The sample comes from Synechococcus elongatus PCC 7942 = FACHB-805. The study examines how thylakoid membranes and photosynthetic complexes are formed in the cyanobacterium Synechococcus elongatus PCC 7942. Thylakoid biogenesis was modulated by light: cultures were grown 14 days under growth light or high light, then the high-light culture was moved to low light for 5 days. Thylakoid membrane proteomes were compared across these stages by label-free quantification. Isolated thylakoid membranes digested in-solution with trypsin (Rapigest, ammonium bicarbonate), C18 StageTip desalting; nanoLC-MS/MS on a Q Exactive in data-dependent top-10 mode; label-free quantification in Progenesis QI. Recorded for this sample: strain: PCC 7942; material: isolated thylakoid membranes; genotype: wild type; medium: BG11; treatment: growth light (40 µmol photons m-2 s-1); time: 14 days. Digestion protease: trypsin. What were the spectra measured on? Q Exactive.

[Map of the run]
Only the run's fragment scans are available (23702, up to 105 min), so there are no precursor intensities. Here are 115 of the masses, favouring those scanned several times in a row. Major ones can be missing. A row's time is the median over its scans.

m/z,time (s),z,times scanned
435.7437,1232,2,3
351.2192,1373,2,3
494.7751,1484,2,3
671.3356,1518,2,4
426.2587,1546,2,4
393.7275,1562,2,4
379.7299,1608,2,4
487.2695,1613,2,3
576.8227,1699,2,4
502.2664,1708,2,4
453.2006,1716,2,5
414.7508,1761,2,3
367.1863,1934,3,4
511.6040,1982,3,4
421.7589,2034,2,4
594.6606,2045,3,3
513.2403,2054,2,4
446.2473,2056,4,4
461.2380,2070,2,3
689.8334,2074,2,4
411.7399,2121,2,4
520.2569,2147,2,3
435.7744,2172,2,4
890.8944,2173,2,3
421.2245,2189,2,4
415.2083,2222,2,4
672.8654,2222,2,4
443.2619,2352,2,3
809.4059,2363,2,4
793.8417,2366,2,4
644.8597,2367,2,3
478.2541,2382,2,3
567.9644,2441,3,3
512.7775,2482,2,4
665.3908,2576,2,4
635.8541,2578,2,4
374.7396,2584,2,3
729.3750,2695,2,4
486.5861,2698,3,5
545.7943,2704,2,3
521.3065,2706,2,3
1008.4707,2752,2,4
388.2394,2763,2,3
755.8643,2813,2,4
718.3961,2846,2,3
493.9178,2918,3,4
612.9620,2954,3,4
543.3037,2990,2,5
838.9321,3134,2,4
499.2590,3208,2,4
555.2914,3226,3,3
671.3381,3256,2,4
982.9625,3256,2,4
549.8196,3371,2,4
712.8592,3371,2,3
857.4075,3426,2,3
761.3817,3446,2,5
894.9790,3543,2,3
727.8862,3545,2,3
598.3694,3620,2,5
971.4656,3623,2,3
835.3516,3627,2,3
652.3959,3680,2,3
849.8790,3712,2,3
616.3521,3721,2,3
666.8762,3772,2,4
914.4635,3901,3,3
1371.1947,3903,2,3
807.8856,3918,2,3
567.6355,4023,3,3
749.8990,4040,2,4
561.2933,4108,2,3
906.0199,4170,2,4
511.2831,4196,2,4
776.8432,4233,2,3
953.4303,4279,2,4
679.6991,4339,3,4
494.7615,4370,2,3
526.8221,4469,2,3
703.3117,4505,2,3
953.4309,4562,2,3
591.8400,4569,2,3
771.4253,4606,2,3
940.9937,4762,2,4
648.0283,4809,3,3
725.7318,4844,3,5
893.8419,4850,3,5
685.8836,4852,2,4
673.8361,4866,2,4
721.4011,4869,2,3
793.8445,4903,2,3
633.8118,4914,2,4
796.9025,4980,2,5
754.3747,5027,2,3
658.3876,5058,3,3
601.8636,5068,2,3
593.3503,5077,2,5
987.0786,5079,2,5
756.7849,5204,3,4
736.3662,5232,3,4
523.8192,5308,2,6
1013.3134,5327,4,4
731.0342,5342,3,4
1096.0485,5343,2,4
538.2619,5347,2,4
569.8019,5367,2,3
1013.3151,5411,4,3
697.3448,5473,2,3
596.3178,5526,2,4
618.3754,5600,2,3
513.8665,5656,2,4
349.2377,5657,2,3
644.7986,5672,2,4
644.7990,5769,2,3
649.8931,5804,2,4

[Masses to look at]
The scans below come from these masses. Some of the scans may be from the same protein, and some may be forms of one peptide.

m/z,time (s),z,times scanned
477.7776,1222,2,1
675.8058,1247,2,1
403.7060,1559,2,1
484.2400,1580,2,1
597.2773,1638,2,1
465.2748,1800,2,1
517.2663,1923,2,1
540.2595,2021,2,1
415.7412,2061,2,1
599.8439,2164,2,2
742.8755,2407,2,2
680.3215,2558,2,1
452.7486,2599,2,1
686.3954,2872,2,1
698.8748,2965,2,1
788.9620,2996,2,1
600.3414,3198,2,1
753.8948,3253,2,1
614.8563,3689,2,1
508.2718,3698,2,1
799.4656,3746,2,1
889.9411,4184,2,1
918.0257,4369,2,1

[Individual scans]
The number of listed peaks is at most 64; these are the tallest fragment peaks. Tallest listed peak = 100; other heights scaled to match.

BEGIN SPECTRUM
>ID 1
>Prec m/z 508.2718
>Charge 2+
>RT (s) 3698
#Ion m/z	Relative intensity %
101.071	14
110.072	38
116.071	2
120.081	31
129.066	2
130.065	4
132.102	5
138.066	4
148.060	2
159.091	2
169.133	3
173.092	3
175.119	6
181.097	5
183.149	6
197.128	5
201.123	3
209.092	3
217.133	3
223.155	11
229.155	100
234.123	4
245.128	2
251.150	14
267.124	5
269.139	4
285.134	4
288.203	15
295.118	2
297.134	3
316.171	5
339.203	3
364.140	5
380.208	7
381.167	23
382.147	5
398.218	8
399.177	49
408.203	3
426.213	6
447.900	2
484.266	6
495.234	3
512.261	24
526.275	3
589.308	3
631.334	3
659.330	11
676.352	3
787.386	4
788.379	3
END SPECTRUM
Top hit: NFHLFQPL
Confidence in the match: 0.98
Could also be: none found
Peak identities: 132.102 (y1); 229.155 (y2); 399.177 (b3); 512.261 (b4); 659.330 (b5); 787.386 (b6); 339.203 (y3-H2O); 381.167 (b3-H2O); 382.147 (b3-NH3); 495.234 (b4-NH3); 234.123 (a2); 484.266 (a4); 631.334 (a5); 223.155 (internal HL-CO); 251.150 (internal HL); 285.134 (internal FH); 398.218 (internal FHL); 526.275 (internal HLFQ); 101.071 (immonium Q); 110.072 (immonium H); 120.081 (immonium F)

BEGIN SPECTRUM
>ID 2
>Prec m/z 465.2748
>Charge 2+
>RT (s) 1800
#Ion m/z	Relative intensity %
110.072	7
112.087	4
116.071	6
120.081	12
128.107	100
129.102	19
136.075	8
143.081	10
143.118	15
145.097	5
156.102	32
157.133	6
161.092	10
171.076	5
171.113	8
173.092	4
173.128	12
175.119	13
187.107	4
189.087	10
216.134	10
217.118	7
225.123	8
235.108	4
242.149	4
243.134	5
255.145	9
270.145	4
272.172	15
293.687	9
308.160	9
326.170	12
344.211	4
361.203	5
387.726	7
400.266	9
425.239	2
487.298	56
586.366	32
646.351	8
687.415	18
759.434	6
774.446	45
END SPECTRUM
Top hit: [Acetyl]-ISTVSKPR
Confidence in the match: 0.99
Could also be: none found
Peak identities: 175.119 (y1); 272.172 (y2); 400.266 (y3); 487.298 (y4); 586.366 (y5); 293.687 (y5++); 687.415 (y6); 344.211 (y6++); 774.446 (y7); 387.726 (y7++); 156.102 (b1); 243.134 (b2); 255.145 (y2-NH3); 225.123 (b2-H2O); 326.170 (b3-H2O); 425.239 (b4-H2O); 128.107 (a1); 161.092 (internal ST-CO); 171.076 (internal ST-H2O); 187.107 (internal VS); 189.087 (internal ST); 216.134 (internal SK); 112.087 (immonium R-NH3)

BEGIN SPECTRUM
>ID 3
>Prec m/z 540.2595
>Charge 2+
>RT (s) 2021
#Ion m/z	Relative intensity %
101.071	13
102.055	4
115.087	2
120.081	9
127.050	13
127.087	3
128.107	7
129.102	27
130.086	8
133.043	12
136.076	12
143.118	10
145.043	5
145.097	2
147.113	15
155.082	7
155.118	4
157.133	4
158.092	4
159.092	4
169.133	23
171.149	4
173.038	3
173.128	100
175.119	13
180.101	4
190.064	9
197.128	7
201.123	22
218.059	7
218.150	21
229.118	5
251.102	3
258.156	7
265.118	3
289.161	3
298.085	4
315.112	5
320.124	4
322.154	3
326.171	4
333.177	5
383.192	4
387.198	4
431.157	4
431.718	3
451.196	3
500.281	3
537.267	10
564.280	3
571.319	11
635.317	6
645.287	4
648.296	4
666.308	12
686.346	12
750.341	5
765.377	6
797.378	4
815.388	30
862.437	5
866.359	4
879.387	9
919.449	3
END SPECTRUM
Top hit: TVEDALEM[Oxidation]R
Confidence in the match: 0.90
Could also be: none found
Peak identities: 175.119 (y1); 322.154 (y2); 451.196 (y3); 564.280 (y4); 635.317 (y5); 750.341 (y6); 879.387 (y7); 201.123 (b2); 158.092 (y1-NH3); 258.156 (y2-CH4SO); 387.198 (y3-CH4SO); 500.281 (y4-CH4SO); 571.319 (y5-CH4SO); 686.346 (y6-CH4SO); 815.388 (y7-CH4SO); 173.128 (a2); 102.055 (immonium E)

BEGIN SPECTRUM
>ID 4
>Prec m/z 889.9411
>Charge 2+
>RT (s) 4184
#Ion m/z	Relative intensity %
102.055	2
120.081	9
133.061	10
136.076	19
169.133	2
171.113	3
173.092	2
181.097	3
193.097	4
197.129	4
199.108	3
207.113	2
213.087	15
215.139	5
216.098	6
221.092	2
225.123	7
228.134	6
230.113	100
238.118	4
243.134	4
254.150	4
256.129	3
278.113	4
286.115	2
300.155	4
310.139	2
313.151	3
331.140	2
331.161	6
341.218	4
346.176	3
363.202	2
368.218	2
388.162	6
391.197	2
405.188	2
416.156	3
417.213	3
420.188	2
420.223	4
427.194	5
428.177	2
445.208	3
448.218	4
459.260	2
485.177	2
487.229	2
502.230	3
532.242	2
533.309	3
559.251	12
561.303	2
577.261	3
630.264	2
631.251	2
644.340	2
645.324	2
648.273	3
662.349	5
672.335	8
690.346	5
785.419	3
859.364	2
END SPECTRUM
Top hit: ELGYGGLIVGGNGFNTPN
Confidence in the match: 0.90
Could also be: none found
Peak identities: 133.061 (y1); 230.113 (y2); 331.161 (y3); 445.208 (y4); 243.134 (b2); 300.155 (b3); 577.261 (b6); 690.346 (b7); 213.087 (y2-NH3); 313.151 (y3-H2O); 427.194 (y4-H2O); 428.177 (y4-NH3); 859.364 (y9-H2O); 225.123 (b2-H2O); 502.230 (b5-H2O); 559.251 (b6-H2O); 672.335 (b7-H2O); 785.419 (b8-H2O); 102.055 (a1); 215.139 (a2); 662.349 (a7); 171.113 (internal LG); 181.097 (internal TP-H2O); 193.097 (internal GY-CO); 199.108 (internal TP); 216.098 (internal NT); 221.092 (internal GY); 228.134 (internal GGL); 278.113 (internal GYG); 286.115 (internal GGNG); 341.218 (internal GGLI); 391.197 (internal LGYG); 420.188 (internal GFNT); 120.081 (immonium F); 136.076 (immonium Y)

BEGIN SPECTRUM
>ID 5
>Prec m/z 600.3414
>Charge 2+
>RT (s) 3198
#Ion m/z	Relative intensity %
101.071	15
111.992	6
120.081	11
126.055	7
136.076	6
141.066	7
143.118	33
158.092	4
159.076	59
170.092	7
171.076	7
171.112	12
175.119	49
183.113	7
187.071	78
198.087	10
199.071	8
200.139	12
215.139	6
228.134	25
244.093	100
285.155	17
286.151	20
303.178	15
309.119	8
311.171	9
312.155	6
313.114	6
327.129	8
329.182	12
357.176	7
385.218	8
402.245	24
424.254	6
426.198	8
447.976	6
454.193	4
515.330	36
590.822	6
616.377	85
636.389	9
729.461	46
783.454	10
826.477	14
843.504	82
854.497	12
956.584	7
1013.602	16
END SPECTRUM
Top hit: DAGLNLTLVQR
Confidence in the match: 0.99
Could also be: none found
Peak identities: 175.119 (y1); 303.178 (y2); 402.245 (y3); 515.330 (y4); 616.377 (y5); 729.461 (y6); 843.504 (y7); 956.584 (y8); 1013.602 (y9); 187.071 (b2); 244.093 (b3); 357.176 (b4); 158.092 (y1-NH3); 286.151 (y2-NH3); 385.218 (y3-NH3); 826.477 (y7-NH3); 454.193 (b5-NH3); 159.076 (a2); 329.182 (a4); 143.118 (internal GL-CO); 171.112 (internal GL); 200.139 (internal LN-CO); 215.139 (internal LT); 228.134 (internal LN); 285.155 (internal GLN); 101.071 (immonium Q)

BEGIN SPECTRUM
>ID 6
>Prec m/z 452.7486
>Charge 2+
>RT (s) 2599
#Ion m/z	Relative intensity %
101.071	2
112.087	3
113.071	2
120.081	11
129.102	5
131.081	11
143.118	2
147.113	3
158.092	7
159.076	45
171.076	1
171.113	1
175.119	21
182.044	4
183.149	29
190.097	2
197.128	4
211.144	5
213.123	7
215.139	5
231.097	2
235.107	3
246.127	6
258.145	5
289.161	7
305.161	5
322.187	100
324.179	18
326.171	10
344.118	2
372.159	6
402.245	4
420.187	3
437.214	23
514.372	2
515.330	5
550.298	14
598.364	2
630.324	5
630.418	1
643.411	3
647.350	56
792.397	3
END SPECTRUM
Top hit: TGVPIDFR
Confidence in the match: 0.99
Could also be: none found
Peak identities: 175.119 (y1); 322.187 (y2); 437.214 (y3); 550.298 (y4); 647.350 (y5); 324.179 (y5++); 159.076 (b2); 258.145 (b3); 158.092 (y1-NH3); 305.161 (y2-NH3); 420.187 (y3-NH3); 630.324 (y5-NH3); 131.081 (a2); 183.149 (internal PI-CO); 197.128 (internal VP); 211.144 (internal PI); 326.171 (internal PID); 112.087 (immonium R-NH3); 120.081 (immonium F)

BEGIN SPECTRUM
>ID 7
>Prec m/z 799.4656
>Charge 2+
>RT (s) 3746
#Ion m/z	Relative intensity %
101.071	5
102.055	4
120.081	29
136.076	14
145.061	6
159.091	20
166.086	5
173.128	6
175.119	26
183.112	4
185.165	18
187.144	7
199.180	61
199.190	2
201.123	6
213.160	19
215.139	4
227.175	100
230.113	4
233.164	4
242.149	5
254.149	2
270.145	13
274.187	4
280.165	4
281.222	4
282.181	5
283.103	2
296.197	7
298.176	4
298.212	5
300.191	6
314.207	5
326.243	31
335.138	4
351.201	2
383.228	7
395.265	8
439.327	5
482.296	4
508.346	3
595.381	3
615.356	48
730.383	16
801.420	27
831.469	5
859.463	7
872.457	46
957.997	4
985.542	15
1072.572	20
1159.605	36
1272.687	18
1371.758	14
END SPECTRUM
Top hit: IIVLSSLAADGGNLVR
Confidence in the match: 0.99
Could also be: none found
Peak identities: 175.119 (y1); 274.187 (y2); 615.356 (y6); 730.383 (y7); 801.420 (y8); 872.457 (y9); 985.542 (y10); 1072.572 (y11); 1159.605 (y12); 1272.687 (y13); 1371.758 (y14); 227.175 (b2); 326.243 (b3); 439.327 (b4); 508.346 (b5-H2O); 595.381 (b6-H2O); 199.180 (a2); 173.128 (internal LS-CO); 183.112 (internal LS-H2O); 185.165 (internal IV-CO); 201.123 (internal LS); 213.160 (internal IV); 282.181 (internal VLS-H2O); 300.191 (internal VLS)

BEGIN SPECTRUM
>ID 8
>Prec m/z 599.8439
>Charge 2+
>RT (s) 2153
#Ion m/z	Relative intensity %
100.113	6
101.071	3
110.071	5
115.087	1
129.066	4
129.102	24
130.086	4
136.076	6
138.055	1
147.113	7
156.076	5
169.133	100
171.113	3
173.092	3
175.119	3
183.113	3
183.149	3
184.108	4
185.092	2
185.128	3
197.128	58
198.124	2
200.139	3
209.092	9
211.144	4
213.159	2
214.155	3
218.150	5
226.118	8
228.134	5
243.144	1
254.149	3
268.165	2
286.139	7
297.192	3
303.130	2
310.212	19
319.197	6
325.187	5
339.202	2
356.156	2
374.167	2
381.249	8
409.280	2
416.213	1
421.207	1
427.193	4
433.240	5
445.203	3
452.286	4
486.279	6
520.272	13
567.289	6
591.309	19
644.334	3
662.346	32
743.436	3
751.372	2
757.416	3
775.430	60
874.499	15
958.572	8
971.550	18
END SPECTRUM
Top hit: AGVPVLAASNTAK
Confidence in the match: 0.99
Could also be: none found
Peak identities: 147.113 (y1); 218.150 (y2); 319.197 (y3); 433.240 (y4); 520.272 (y5); 591.309 (y6); 662.346 (y7); 775.430 (y8); 874.499 (y9); 971.550 (y10); 486.279 (y10++); 129.066 (b2); 228.134 (b3); 325.187 (b4); 129.102 (y1-H2O); 130.086 (y1-NH3); 416.213 (y4-NH3); 644.334 (y7-H2O); 757.416 (y8-H2O); 101.071 (a2); 200.139 (a3); 297.192 (a4); 254.149 (internal GVP); 303.130 (internal SNT); 310.212 (internal PVL); 374.167 (internal ASNT); 381.249 (internal PVLA); 409.280 (internal VPVL); 452.286 (internal PVLAA)

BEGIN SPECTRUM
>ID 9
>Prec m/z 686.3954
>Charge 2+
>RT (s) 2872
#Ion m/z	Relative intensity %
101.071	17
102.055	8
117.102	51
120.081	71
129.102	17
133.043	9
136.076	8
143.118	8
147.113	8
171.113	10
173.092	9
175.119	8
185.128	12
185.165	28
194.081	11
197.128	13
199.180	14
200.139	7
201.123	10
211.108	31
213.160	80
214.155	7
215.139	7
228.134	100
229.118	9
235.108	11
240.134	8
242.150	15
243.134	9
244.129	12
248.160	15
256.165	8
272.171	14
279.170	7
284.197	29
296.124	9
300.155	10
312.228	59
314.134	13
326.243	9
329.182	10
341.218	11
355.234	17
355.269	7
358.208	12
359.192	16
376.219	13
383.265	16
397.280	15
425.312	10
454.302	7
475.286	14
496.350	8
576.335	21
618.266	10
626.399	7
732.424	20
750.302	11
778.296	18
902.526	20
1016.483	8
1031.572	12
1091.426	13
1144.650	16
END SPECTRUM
Top hit: VQLEGLGVTVQTK
Confidence in the match: 0.99
Could also be: none found
Peak identities: 147.113 (y1); 248.160 (y2); 376.219 (y3); 475.286 (y4); 576.335 (y5); 732.424 (y7); 902.526 (y9); 1031.572 (y10); 1144.650 (y11); 228.134 (b2); 341.218 (b3); 129.102 (y1-H2O); 358.208 (y3-H2O); 359.192 (y3-NH3); 211.108 (b2-NH3); 200.139 (a2); 300.155 (internal LEG); 329.182 (internal TVQ); 101.071 (immonium Q); 102.055 (immonium E)

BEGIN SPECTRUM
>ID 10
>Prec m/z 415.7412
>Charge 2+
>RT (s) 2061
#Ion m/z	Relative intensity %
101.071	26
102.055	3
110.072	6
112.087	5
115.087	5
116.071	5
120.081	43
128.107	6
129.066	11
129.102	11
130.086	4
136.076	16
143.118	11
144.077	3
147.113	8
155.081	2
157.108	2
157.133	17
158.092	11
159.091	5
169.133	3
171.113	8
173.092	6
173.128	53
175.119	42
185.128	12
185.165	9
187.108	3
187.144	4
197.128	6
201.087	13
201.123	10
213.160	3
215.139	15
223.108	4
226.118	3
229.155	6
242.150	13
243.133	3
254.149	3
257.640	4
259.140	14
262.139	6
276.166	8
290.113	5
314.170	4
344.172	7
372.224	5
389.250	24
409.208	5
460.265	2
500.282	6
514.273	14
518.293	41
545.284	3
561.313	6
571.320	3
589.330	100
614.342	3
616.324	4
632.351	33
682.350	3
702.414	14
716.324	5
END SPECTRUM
Top hit: GAIAELTR
Confidence in the match: 0.99
Could also be: none found
Peak identities: 175.119 (y1); 276.166 (y2); 389.250 (y3); 518.293 (y4); 589.330 (y5); 702.414 (y6); 129.066 (b2); 242.150 (b3); 157.108 (y1-H2O); 158.092 (y1-NH3); 259.140 (y2-NH3); 372.224 (y3-NH3); 500.282 (y4-H2O); 571.320 (y5-H2O); 101.071 (a2); 157.133 (internal AI-CO); 173.092 (internal AE-CO); 185.128 (internal AI); 187.144 (internal LT-CO); 197.128 (internal LT-H2O); 201.087 (internal AE); 215.139 (internal LT); 243.133 (internal EL); 314.170 (internal IAE); 102.055 (immonium E); 112.087 (immonium R-NH3)

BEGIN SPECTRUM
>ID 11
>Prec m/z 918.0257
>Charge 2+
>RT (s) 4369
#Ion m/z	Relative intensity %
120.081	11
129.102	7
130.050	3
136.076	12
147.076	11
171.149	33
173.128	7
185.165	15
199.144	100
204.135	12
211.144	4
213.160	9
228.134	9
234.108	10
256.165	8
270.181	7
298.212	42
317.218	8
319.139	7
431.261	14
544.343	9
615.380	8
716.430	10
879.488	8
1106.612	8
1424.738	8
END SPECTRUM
Top hit: VVVIGGGFGGLYTALNLGK
Confidence in the match: 0.99
Could also be: none found
Peak identities: 204.135 (y2); 317.218 (y3); 431.261 (y4); 544.343 (y5); 615.380 (y6); 716.430 (y7); 879.488 (y8); 1106.612 (y11); 1424.738 (y15); 199.144 (b2); 298.212 (b3); 129.102 (y1-H2O); 171.149 (a2); 185.165 (internal VI-CO); 213.160 (internal VI); 228.134 (internal LN); 270.181 (internal VIG); 319.139 (internal GGGF); 120.081 (immonium F); 136.076 (immonium Y)

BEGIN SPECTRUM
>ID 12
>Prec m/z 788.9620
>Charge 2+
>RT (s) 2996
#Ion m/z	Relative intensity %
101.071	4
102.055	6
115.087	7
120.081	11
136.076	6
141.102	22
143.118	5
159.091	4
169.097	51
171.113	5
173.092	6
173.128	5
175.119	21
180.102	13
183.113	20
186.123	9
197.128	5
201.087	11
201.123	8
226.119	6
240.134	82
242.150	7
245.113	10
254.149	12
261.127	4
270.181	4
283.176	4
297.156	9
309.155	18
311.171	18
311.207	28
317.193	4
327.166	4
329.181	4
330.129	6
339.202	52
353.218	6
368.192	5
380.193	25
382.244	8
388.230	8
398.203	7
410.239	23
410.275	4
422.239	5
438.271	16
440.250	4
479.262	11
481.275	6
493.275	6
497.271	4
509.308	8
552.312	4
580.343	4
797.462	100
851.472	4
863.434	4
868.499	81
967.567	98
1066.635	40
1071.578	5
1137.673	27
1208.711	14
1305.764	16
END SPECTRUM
Top hit: LSAPAAVVAPQAIAAAR
Confidence in the match: 0.99
Could also be: none found
Peak identities: 175.119 (y1); 317.193 (y3); 388.230 (y4); 797.462 (y8); 868.499 (y9); 967.567 (y10); 1066.635 (y11); 1137.673 (y12); 1208.711 (y13); 1305.764 (y14); 201.123 (b2); 440.250 (b5); 851.472 (y9-NH3); 183.113 (b2-H2O); 254.149 (b3-H2O); 422.239 (b5-H2O); 493.275 (b6-H2O); 173.128 (a2); 141.102 (internal AP-CO); 143.118 (internal AV-CO); 169.097 (internal AP); 171.113 (internal AV); 226.119 (internal PQ); 240.134 (internal APA); 242.150 (internal AAV); 270.181 (internal AVV); 297.156 (internal APQ); 311.171 (internal APAA); 327.166 (internal SAPA); 339.202 (internal PAAV); 368.192 (internal APQA); 410.239 (internal PQAI); 438.271 (internal PAAVV); 481.275 (internal PQAIA); 509.308 (internal PAAVVA); 552.312 (internal PQAIAA); 101.071 (immonium Q)

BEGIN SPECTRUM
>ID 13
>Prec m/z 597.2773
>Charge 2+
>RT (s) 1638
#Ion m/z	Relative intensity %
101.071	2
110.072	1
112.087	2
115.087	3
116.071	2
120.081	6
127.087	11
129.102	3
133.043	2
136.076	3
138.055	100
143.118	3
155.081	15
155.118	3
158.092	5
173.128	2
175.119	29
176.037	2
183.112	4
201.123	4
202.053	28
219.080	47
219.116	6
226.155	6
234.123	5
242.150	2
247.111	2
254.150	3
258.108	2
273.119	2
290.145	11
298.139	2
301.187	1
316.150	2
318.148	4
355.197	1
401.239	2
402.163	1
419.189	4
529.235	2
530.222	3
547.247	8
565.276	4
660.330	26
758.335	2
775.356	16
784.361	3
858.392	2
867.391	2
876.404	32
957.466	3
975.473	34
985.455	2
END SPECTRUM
Top hit: AM[Oxidation]VTDIQEDR
Confidence in the match: 0.99
Could also be: none found
Peak identities: 175.119 (y1); 290.145 (y2); 547.247 (y4); 660.330 (y5); 876.404 (y7); 975.473 (y8); 219.080 (b2); 318.148 (b3); 158.092 (y1-NH3); 273.119 (y2-NH3); 402.163 (y3-NH3); 529.235 (y4-H2O); 530.222 (y4-NH3); 858.392 (y7-H2O); 957.466 (y8-H2O); 155.081 (b2-CH4SO); 254.150 (b3-CH4SO); 355.197 (b4-CH4SO); 758.335 (b7-NH3); 565.276 (precursor-CH4SO++); 173.128 (internal VT-CO); 183.112 (internal VT-H2O); 201.123 (internal VT); 219.116 (internal M[Oxidation]V-CO); 242.150 (internal IQ); 247.111 (internal M[Oxidation]V); 258.108 (internal QE); 298.139 (internal VTD-H2O); 316.150 (internal VTD); 101.071 (immonium Q); 112.087 (immonium R-NH3)

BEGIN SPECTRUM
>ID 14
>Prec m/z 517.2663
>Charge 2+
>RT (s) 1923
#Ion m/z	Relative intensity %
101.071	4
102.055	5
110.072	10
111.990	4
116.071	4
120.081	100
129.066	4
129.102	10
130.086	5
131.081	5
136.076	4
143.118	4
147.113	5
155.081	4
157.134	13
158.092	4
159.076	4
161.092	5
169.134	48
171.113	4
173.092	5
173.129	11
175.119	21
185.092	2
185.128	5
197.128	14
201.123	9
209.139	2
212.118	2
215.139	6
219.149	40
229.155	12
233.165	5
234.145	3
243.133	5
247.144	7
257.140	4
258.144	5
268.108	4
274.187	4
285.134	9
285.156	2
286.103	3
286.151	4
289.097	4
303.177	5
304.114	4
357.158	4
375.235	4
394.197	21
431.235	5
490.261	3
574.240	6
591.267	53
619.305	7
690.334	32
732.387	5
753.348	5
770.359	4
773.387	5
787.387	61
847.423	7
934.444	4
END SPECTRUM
Top hit: VFPVC[Carbamidomethyl]QQR
Confidence in the match: 0.99
Could also be: none found
Peak identities: 175.119 (y1); 303.177 (y2); 431.235 (y3); 591.267 (y4); 690.334 (y5); 787.387 (y6); 394.197 (y6++); 247.144 (b2); 158.092 (y1-NH3); 286.151 (y2-NH3); 574.240 (y4-NH3); 770.359 (y6-NH3); 219.149 (a2); 169.134 (internal PV-CO); 197.128 (internal PV); 289.097 (internal C[Carbamidomethyl]Q); 357.158 (internal PVC[Carbamidomethyl]); 101.071 (immonium Q); 120.081 (immonium F)

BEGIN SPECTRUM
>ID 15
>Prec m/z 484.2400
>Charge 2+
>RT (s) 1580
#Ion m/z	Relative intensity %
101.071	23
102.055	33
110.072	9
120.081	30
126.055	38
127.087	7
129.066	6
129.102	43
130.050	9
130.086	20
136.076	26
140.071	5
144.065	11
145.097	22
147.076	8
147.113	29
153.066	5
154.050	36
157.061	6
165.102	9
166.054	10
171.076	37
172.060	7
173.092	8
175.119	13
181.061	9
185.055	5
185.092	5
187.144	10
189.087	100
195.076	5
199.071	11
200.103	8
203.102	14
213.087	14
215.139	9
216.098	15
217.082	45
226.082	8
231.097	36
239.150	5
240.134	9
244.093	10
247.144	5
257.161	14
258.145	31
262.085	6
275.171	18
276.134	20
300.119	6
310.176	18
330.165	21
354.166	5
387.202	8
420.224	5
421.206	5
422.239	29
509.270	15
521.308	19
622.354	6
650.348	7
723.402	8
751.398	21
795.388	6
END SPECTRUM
Top hit: SETEVFQK
Confidence in the match: 0.99
Could also be: none found
Peak identities: 147.113 (y1); 275.171 (y2); 422.239 (y3); 521.308 (y4); 650.348 (y5); 751.398 (y6); 217.082 (b2); 129.102 (y1-H2O); 130.086 (y1-NH3); 257.161 (y2-H2O); 258.145 (y2-NH3); 199.071 (b2-H2O); 300.119 (b3-H2O); 189.087 (a2); 330.165 (internal TEV); 101.071 (immonium Q); 102.055 (immonium E); 120.081 (immonium F)

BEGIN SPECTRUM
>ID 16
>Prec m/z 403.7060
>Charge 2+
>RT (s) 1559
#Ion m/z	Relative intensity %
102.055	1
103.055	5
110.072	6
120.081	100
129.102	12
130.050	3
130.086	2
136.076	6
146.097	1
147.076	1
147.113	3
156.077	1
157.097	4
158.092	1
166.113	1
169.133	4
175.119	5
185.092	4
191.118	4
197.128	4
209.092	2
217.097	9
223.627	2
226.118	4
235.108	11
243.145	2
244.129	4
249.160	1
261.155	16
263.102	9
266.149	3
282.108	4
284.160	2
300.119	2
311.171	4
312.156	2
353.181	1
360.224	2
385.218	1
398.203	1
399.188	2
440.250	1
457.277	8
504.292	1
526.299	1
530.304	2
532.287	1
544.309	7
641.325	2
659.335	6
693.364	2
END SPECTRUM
Top hit: FDSPVNK
Confidence in the match: 0.99
Could also be: none found
Peak identities: 147.113 (y1); 261.155 (y2); 360.224 (y3); 457.277 (y4); 544.309 (y5); 659.335 (y6); 263.102 (b2); 129.102 (y1-H2O); 130.086 (y1-NH3); 243.145 (y2-H2O); 244.129 (y2-NH3); 440.250 (y4-NH3); 526.299 (y5-H2O); 641.325 (y6-H2O); 235.108 (a2); 157.097 (internal SP-CO); 169.133 (internal PV-CO); 185.092 (internal SP); 197.128 (internal PV); 266.149 (internal SPV-H2O); 282.108 (internal DSP-H2O); 284.160 (internal SPV); 300.119 (internal DSP); 311.171 (internal PVN); 398.203 (internal SPVN); 399.188 (internal DSPV); 120.081 (immonium F)

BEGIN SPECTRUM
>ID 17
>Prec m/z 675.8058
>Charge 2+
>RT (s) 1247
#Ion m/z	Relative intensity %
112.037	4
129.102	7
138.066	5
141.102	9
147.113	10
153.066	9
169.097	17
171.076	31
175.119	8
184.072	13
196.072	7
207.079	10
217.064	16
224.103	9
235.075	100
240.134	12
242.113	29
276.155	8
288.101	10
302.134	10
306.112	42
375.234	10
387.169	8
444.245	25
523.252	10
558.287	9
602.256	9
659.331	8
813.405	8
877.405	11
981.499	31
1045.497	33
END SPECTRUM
Top hit: M[Oxidation]SAPAAM[Oxidation]TNPAEK
Confidence in the match: 0.99
Could also be: none found
Peak identities: 147.113 (y1); 276.155 (y2); 444.245 (y4); 558.287 (y5); 659.331 (y6); 877.405 (y8); 1045.497 (y10); 523.252 (y10++); 235.075 (b2); 306.112 (b3); 129.102 (y1-H2O); 813.405 (y8-CH4SO); 981.499 (y10-CH4SO); 171.076 (b2-CH4SO); 217.064 (b2-H2O); 242.113 (b3-CH4SO); 288.101 (b3-H2O); 207.079 (a2); 141.102 (internal AP-CO); 169.097 (internal AP); 240.134 (internal APA); 387.169 (internal PAAM[Oxidation]); 602.256 (internal PAAM[Oxidation]TN)

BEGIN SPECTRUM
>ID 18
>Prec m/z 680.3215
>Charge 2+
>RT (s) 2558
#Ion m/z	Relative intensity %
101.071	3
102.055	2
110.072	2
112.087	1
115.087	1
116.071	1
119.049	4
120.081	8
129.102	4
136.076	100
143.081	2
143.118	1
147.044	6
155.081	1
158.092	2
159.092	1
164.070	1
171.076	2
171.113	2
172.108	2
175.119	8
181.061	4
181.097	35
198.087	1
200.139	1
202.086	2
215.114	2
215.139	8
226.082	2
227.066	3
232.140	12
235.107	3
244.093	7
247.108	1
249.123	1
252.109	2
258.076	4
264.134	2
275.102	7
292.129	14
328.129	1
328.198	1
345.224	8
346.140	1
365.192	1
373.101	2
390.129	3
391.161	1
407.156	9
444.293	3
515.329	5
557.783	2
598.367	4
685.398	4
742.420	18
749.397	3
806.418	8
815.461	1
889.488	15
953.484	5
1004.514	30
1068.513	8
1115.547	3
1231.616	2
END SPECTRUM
Top hit: YQDFGSM[Oxidation]AVIGR
Confidence in the match: 0.99
Could also be: none found
Peak identities: 175.119 (y1); 232.140 (y2); 345.224 (y3); 444.293 (y4); 515.329 (y5); 749.397 (y7); 806.418 (y8); 953.484 (y9); 1068.513 (y10); 292.129 (b2); 407.156 (b3); 158.092 (y1-NH3); 215.114 (y2-NH3); 328.198 (y3-NH3); 598.367 (y6-CH4SO); 685.398 (y7-CH4SO); 742.420 (y8-CH4SO); 889.488 (y9-CH4SO); 1004.514 (y10-CH4SO); 275.102 (b2-NH3); 390.129 (b3-NH3); 264.134 (a2); 143.118 (internal AV-CO); 171.113 (internal AV); 244.093 (internal QD); 391.161 (internal QDF); 101.071 (immonium Q); 112.087 (immonium R-NH3); 120.081 (immonium F); 136.076 (immonium Y)

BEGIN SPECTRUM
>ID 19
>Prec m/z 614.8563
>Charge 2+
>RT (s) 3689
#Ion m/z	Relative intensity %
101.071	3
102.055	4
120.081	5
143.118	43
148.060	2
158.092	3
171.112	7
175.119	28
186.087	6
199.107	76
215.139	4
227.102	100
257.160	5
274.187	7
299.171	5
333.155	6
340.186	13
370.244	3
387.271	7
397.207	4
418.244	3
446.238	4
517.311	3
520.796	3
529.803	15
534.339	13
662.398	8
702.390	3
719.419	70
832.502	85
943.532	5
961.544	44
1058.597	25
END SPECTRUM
Top hit: GIPELGQFIVR
Confidence in the match: 0.99
Could also be: none found
Peak identities: 175.119 (y1); 274.187 (y2); 387.271 (y3); 534.339 (y4); 662.398 (y5); 719.419 (y6); 832.502 (y7); 961.544 (y8); 1058.597 (y9); 529.803 (y9++); 171.112 (b2); 397.207 (b4); 158.092 (y1-NH3); 257.160 (y2-NH3); 370.244 (y3-NH3); 517.311 (y4-NH3); 702.390 (y6-NH3); 943.532 (y8-H2O); 520.796 (y9-H2O++); 143.118 (a2); 186.087 (internal GQ); 199.107 (internal PE-CO); 227.102 (internal PE); 299.171 (internal LGQ); 333.155 (internal GQF); 340.186 (internal IPE); 446.238 (internal LGQF); 101.071 (immonium Q); 102.055 (immonium E); 120.081 (immonium F)

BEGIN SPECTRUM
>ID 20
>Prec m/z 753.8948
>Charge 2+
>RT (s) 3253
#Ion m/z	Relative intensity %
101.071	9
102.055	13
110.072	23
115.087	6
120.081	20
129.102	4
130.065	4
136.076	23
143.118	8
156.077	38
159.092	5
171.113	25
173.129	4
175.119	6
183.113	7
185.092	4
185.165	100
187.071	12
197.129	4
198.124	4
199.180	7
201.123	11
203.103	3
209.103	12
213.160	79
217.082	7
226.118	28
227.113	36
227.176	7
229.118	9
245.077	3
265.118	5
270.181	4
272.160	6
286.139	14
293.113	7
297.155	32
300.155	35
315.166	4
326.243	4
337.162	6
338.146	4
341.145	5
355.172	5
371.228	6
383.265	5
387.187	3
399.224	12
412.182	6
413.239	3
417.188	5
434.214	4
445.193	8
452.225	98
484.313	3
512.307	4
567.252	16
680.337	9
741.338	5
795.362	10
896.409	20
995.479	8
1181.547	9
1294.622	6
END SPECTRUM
Top hit: VILGEVTDIDPQAH
Confidence in the match: 0.99
Could also be: none found
Peak identities: 156.077 (y1); 227.113 (y2); 355.172 (y3); 452.225 (y4); 567.252 (y5); 680.337 (y6); 795.362 (y7); 896.409 (y8); 995.479 (y9); 1181.547 (y11); 1294.622 (y12); 213.160 (b2); 326.243 (b3); 383.265 (b4); 512.307 (b5); 209.103 (y2-H2O); 337.162 (y3-H2O); 338.146 (y3-NH3); 434.214 (y4-H2O); 185.165 (a2); 484.313 (a5); 143.118 (internal LG-CO); 171.113 (internal LG); 173.129 (internal VT-CO); 183.113 (internal VT-H2O); 187.071 (internal GE); 198.124 (internal PQ-CO); 199.180 (internal IL-CO); 201.123 (internal VT); 217.082 (internal TD); 226.118 (internal PQ); 227.176 (internal IL); 229.118 (internal EV); 286.139 (internal GEV); 297.155 (internal PQA); 300.155 (internal LGE); 341.145 (internal DPQ); 387.187 (internal GEVT); 399.224 (internal LGEV); 412.182 (internal DPQA); 413.239 (internal ILGE); 445.193 (internal EVTD); 101.071 (immonium Q); 102.055 (immonium E); 110.072 (immonium H)

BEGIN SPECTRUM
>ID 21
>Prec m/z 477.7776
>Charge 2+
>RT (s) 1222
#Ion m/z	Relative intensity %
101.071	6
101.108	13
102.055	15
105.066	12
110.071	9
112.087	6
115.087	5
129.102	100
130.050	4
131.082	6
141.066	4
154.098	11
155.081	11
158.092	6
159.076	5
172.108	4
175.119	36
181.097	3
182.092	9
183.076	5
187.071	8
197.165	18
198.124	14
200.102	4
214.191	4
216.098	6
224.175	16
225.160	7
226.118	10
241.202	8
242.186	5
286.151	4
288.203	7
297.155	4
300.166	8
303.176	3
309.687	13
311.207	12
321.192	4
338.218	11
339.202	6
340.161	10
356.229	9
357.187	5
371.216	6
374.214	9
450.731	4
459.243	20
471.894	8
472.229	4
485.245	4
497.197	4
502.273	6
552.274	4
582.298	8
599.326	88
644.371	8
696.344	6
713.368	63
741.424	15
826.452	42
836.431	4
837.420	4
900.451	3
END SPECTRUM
Top hit: KLNPQAQR
Confidence in the match: 0.99
Could also be: none found
Peak identities: 175.119 (y1); 303.176 (y2); 374.214 (y3); 502.273 (y4); 599.326 (y5); 300.166 (y5++); 713.368 (y6); 357.187 (y6++); 826.452 (y7); 242.186 (b2); 356.229 (b3); 158.092 (y1-NH3); 286.151 (y2-NH3); 485.245 (y4-NH3); 582.298 (y5-NH3); 696.344 (y6-NH3); 224.175 (b2-H2O); 225.160 (b2-NH3); 338.218 (b3-H2O); 339.202 (b3-NH3); 101.108 (a1); 214.191 (a2); 172.108 (internal QA-CO); 198.124 (internal PQ-CO); 200.102 (internal QA); 226.118 (internal PQ); 297.155 (internal PQA); 340.161 (internal NPQ); 101.071 (immonium Q); 112.087 (immonium R-NH3)

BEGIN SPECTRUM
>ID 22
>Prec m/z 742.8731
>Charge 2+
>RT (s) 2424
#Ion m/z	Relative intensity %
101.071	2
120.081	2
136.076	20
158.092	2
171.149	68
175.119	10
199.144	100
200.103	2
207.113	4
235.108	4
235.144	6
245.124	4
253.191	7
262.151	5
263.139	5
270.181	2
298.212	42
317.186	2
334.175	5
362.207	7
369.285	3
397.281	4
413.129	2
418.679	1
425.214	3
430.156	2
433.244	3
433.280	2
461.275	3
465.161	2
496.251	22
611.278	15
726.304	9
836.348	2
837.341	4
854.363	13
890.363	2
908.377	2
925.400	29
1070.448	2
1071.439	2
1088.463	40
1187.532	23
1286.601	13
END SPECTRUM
Top hit: VVVVYAQDDAYSR
Confidence in the match: 0.99
Could also be: none found
Peak identities: 175.119 (y1); 262.151 (y2); 425.214 (y3); 496.251 (y4); 611.278 (y5); 726.304 (y6); 854.363 (y7); 925.400 (y8); 1088.463 (y9); 1187.532 (y10); 1286.601 (y11); 199.144 (b2); 298.212 (b3); 397.281 (b4); 158.092 (y1-NH3); 245.124 (y2-NH3); 836.348 (y7-H2O); 837.341 (y7-NH3); 418.679 (y7-H2O++); 908.377 (y8-NH3); 1070.448 (y9-H2O); 1071.439 (y9-NH3); 171.149 (a2); 369.285 (a4); 200.103 (internal AQ); 207.113 (internal YA-CO); 235.108 (internal YA); 235.144 (internal VY-CO); 263.139 (internal VY); 334.175 (internal VYA); 362.207 (internal VVY); 430.156 (internal AQDD); 433.244 (internal VVYA); 461.275 (internal VVVY); 465.161 (internal DDAY); 101.071 (immonium Q); 136.076 (immonium Y)

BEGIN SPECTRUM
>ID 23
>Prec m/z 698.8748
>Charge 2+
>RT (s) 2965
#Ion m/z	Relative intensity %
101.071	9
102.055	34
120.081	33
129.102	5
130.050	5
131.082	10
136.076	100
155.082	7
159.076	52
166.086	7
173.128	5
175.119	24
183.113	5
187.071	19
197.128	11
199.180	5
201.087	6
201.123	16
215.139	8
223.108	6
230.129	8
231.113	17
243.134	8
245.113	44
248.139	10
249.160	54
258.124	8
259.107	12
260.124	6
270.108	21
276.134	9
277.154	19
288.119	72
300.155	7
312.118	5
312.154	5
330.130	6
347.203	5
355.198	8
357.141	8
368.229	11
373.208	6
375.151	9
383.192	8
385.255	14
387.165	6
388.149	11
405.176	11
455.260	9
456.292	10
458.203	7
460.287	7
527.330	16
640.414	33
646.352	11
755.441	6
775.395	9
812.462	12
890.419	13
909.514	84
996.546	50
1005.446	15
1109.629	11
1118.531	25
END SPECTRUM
Top hit: TGEISPGDIAAPLR
Confidence in the match: 0.99
Could also be: none found
Peak identities: 175.119 (y1); 385.255 (y3); 456.292 (y4); 527.330 (y5); 640.414 (y6); 755.441 (y7); 812.462 (y8); 909.514 (y9); 455.260 (y9++); 996.546 (y10); 1109.629 (y11); 159.076 (b2); 288.119 (b3); 368.229 (y3-NH3); 270.108 (b3-H2O); 383.192 (b4-H2O); 131.082 (a2); 260.124 (a3); 155.082 (internal PG); 173.128 (internal IS-CO); 183.113 (internal IS-H2O); 187.071 (internal GE); 201.123 (internal IS); 215.139 (internal EI-CO); 243.134 (internal EI); 300.155 (internal GEI); 355.198 (internal ISPG); 357.141 (internal SPGD); 102.055 (immonium E)

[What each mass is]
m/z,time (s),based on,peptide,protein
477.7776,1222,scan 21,KLNPQAQR,Branched-chain amino-acid ABC transport system periplasmic binding protein (Q935X0)
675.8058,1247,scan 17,M[Oxidation]SAPAAM[Oxidation]TNPAEK,Type 2 NADH dehydrogenase (Q31S36)
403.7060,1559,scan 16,FDSPVNK,Branched-chain amino-acid ABC transport system periplasmic binding protein (Q935X0)
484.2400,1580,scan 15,SETEVFQK,Branched-chain amino-acid ABC transport system periplasmic binding protein (Q935X0)
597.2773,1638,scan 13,AM[Oxidation]VTDIQEDR,Type 2 NADH dehydrogenase (Q31S36)
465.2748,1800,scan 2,[Acetyl]-ISTVSKPR,Type 2 NADH dehydrogenase (Q31S36)
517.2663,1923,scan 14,VFPVC[Carbamidomethyl]QQR,Branched-chain amino-acid ABC transport system periplasmic binding protein (Q935X0)
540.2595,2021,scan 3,TVEDALEM[Oxidation]R,Type 2 NADH dehydrogenase (Q31S36)
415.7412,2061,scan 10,GAIAELTR,Type 2 NADH dehydrogenase (Q31S36)
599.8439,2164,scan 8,AGVPVLAASNTAK,Branched-chain amino-acid ABC transport system periplasmic binding protein (Q935X0)
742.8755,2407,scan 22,VVVVYAQDDAYSR,Branched-chain amino-acid ABC transport system periplasmic binding protein (Q935X0)
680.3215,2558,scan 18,YQDFGSM[Oxidation]AVIGR,Type 2 NADH dehydrogenase (Q31S36)
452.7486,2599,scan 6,TGVPIDFR,Branched-chain amino-acid ABC transport system periplasmic binding protein (Q935X0)
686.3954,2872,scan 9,VQLEGLGVTVQTK,Type 2 NADH dehydrogenase (Q31S36)
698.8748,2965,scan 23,TGEISPGDIAAPLR,Type 2 NADH dehydrogenase (Q31S36)
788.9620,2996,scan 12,LSAPAAVVAPQAIAAAR,Branched-chain amino-acid ABC transport system periplasmic binding protein (Q935X0)
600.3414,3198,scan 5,DAGLNLTLVQR,Branched-chain amino-acid ABC transport system periplasmic binding protein (Q935X0)
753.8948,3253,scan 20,VILGEVTDIDPQAH,Type 2 NADH dehydrogenase (Q31S36)
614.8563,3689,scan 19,GIPELGQFIVR,Branched-chain amino-acid ABC transport system periplasmic binding protein (Q935X0)
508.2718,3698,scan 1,NFHLFQPL,Type 2 NADH dehydrogenase (Q31S36)
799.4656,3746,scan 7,IIVLSSLAADGGNLVR,Branched-chain amino-acid ABC transport system periplasmic binding protein (Q935X0)
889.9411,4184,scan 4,ELGYGGLIVGGNGFNTPN,Branched-chain amino-acid ABC transport system periplasmic binding protein (Q935X0)
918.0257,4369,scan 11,VVVIGGGFGGLYTALNLGK,Type 2 NADH dehydrogenase (Q31S36)

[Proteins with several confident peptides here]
- Scans 1, 2, 3, 9, 10, 11, 13, 17, 18, 20 and 23: 11 peptides of Type 2 NADH dehydrogenase (Synpcc7942_0101, Q31S36). These scans cover residues 2-28, 40-47, 53-66, 77-90, 129-137, 176-183, 223-245, 354-365 and 427-439 of its 444 residues.
- Scans 4, 5, 6, 7, 8, 12, 14, 15, 16, 19, 21 and 22: 12 peptides of Branched-chain amino-acid ABC transport system periplasmic binding protein (SEA0029, Q935X0). These scans cover residues 76-83, 129-198, 202-212, 234-249, 253-278 and 292-298 of its 399 residues.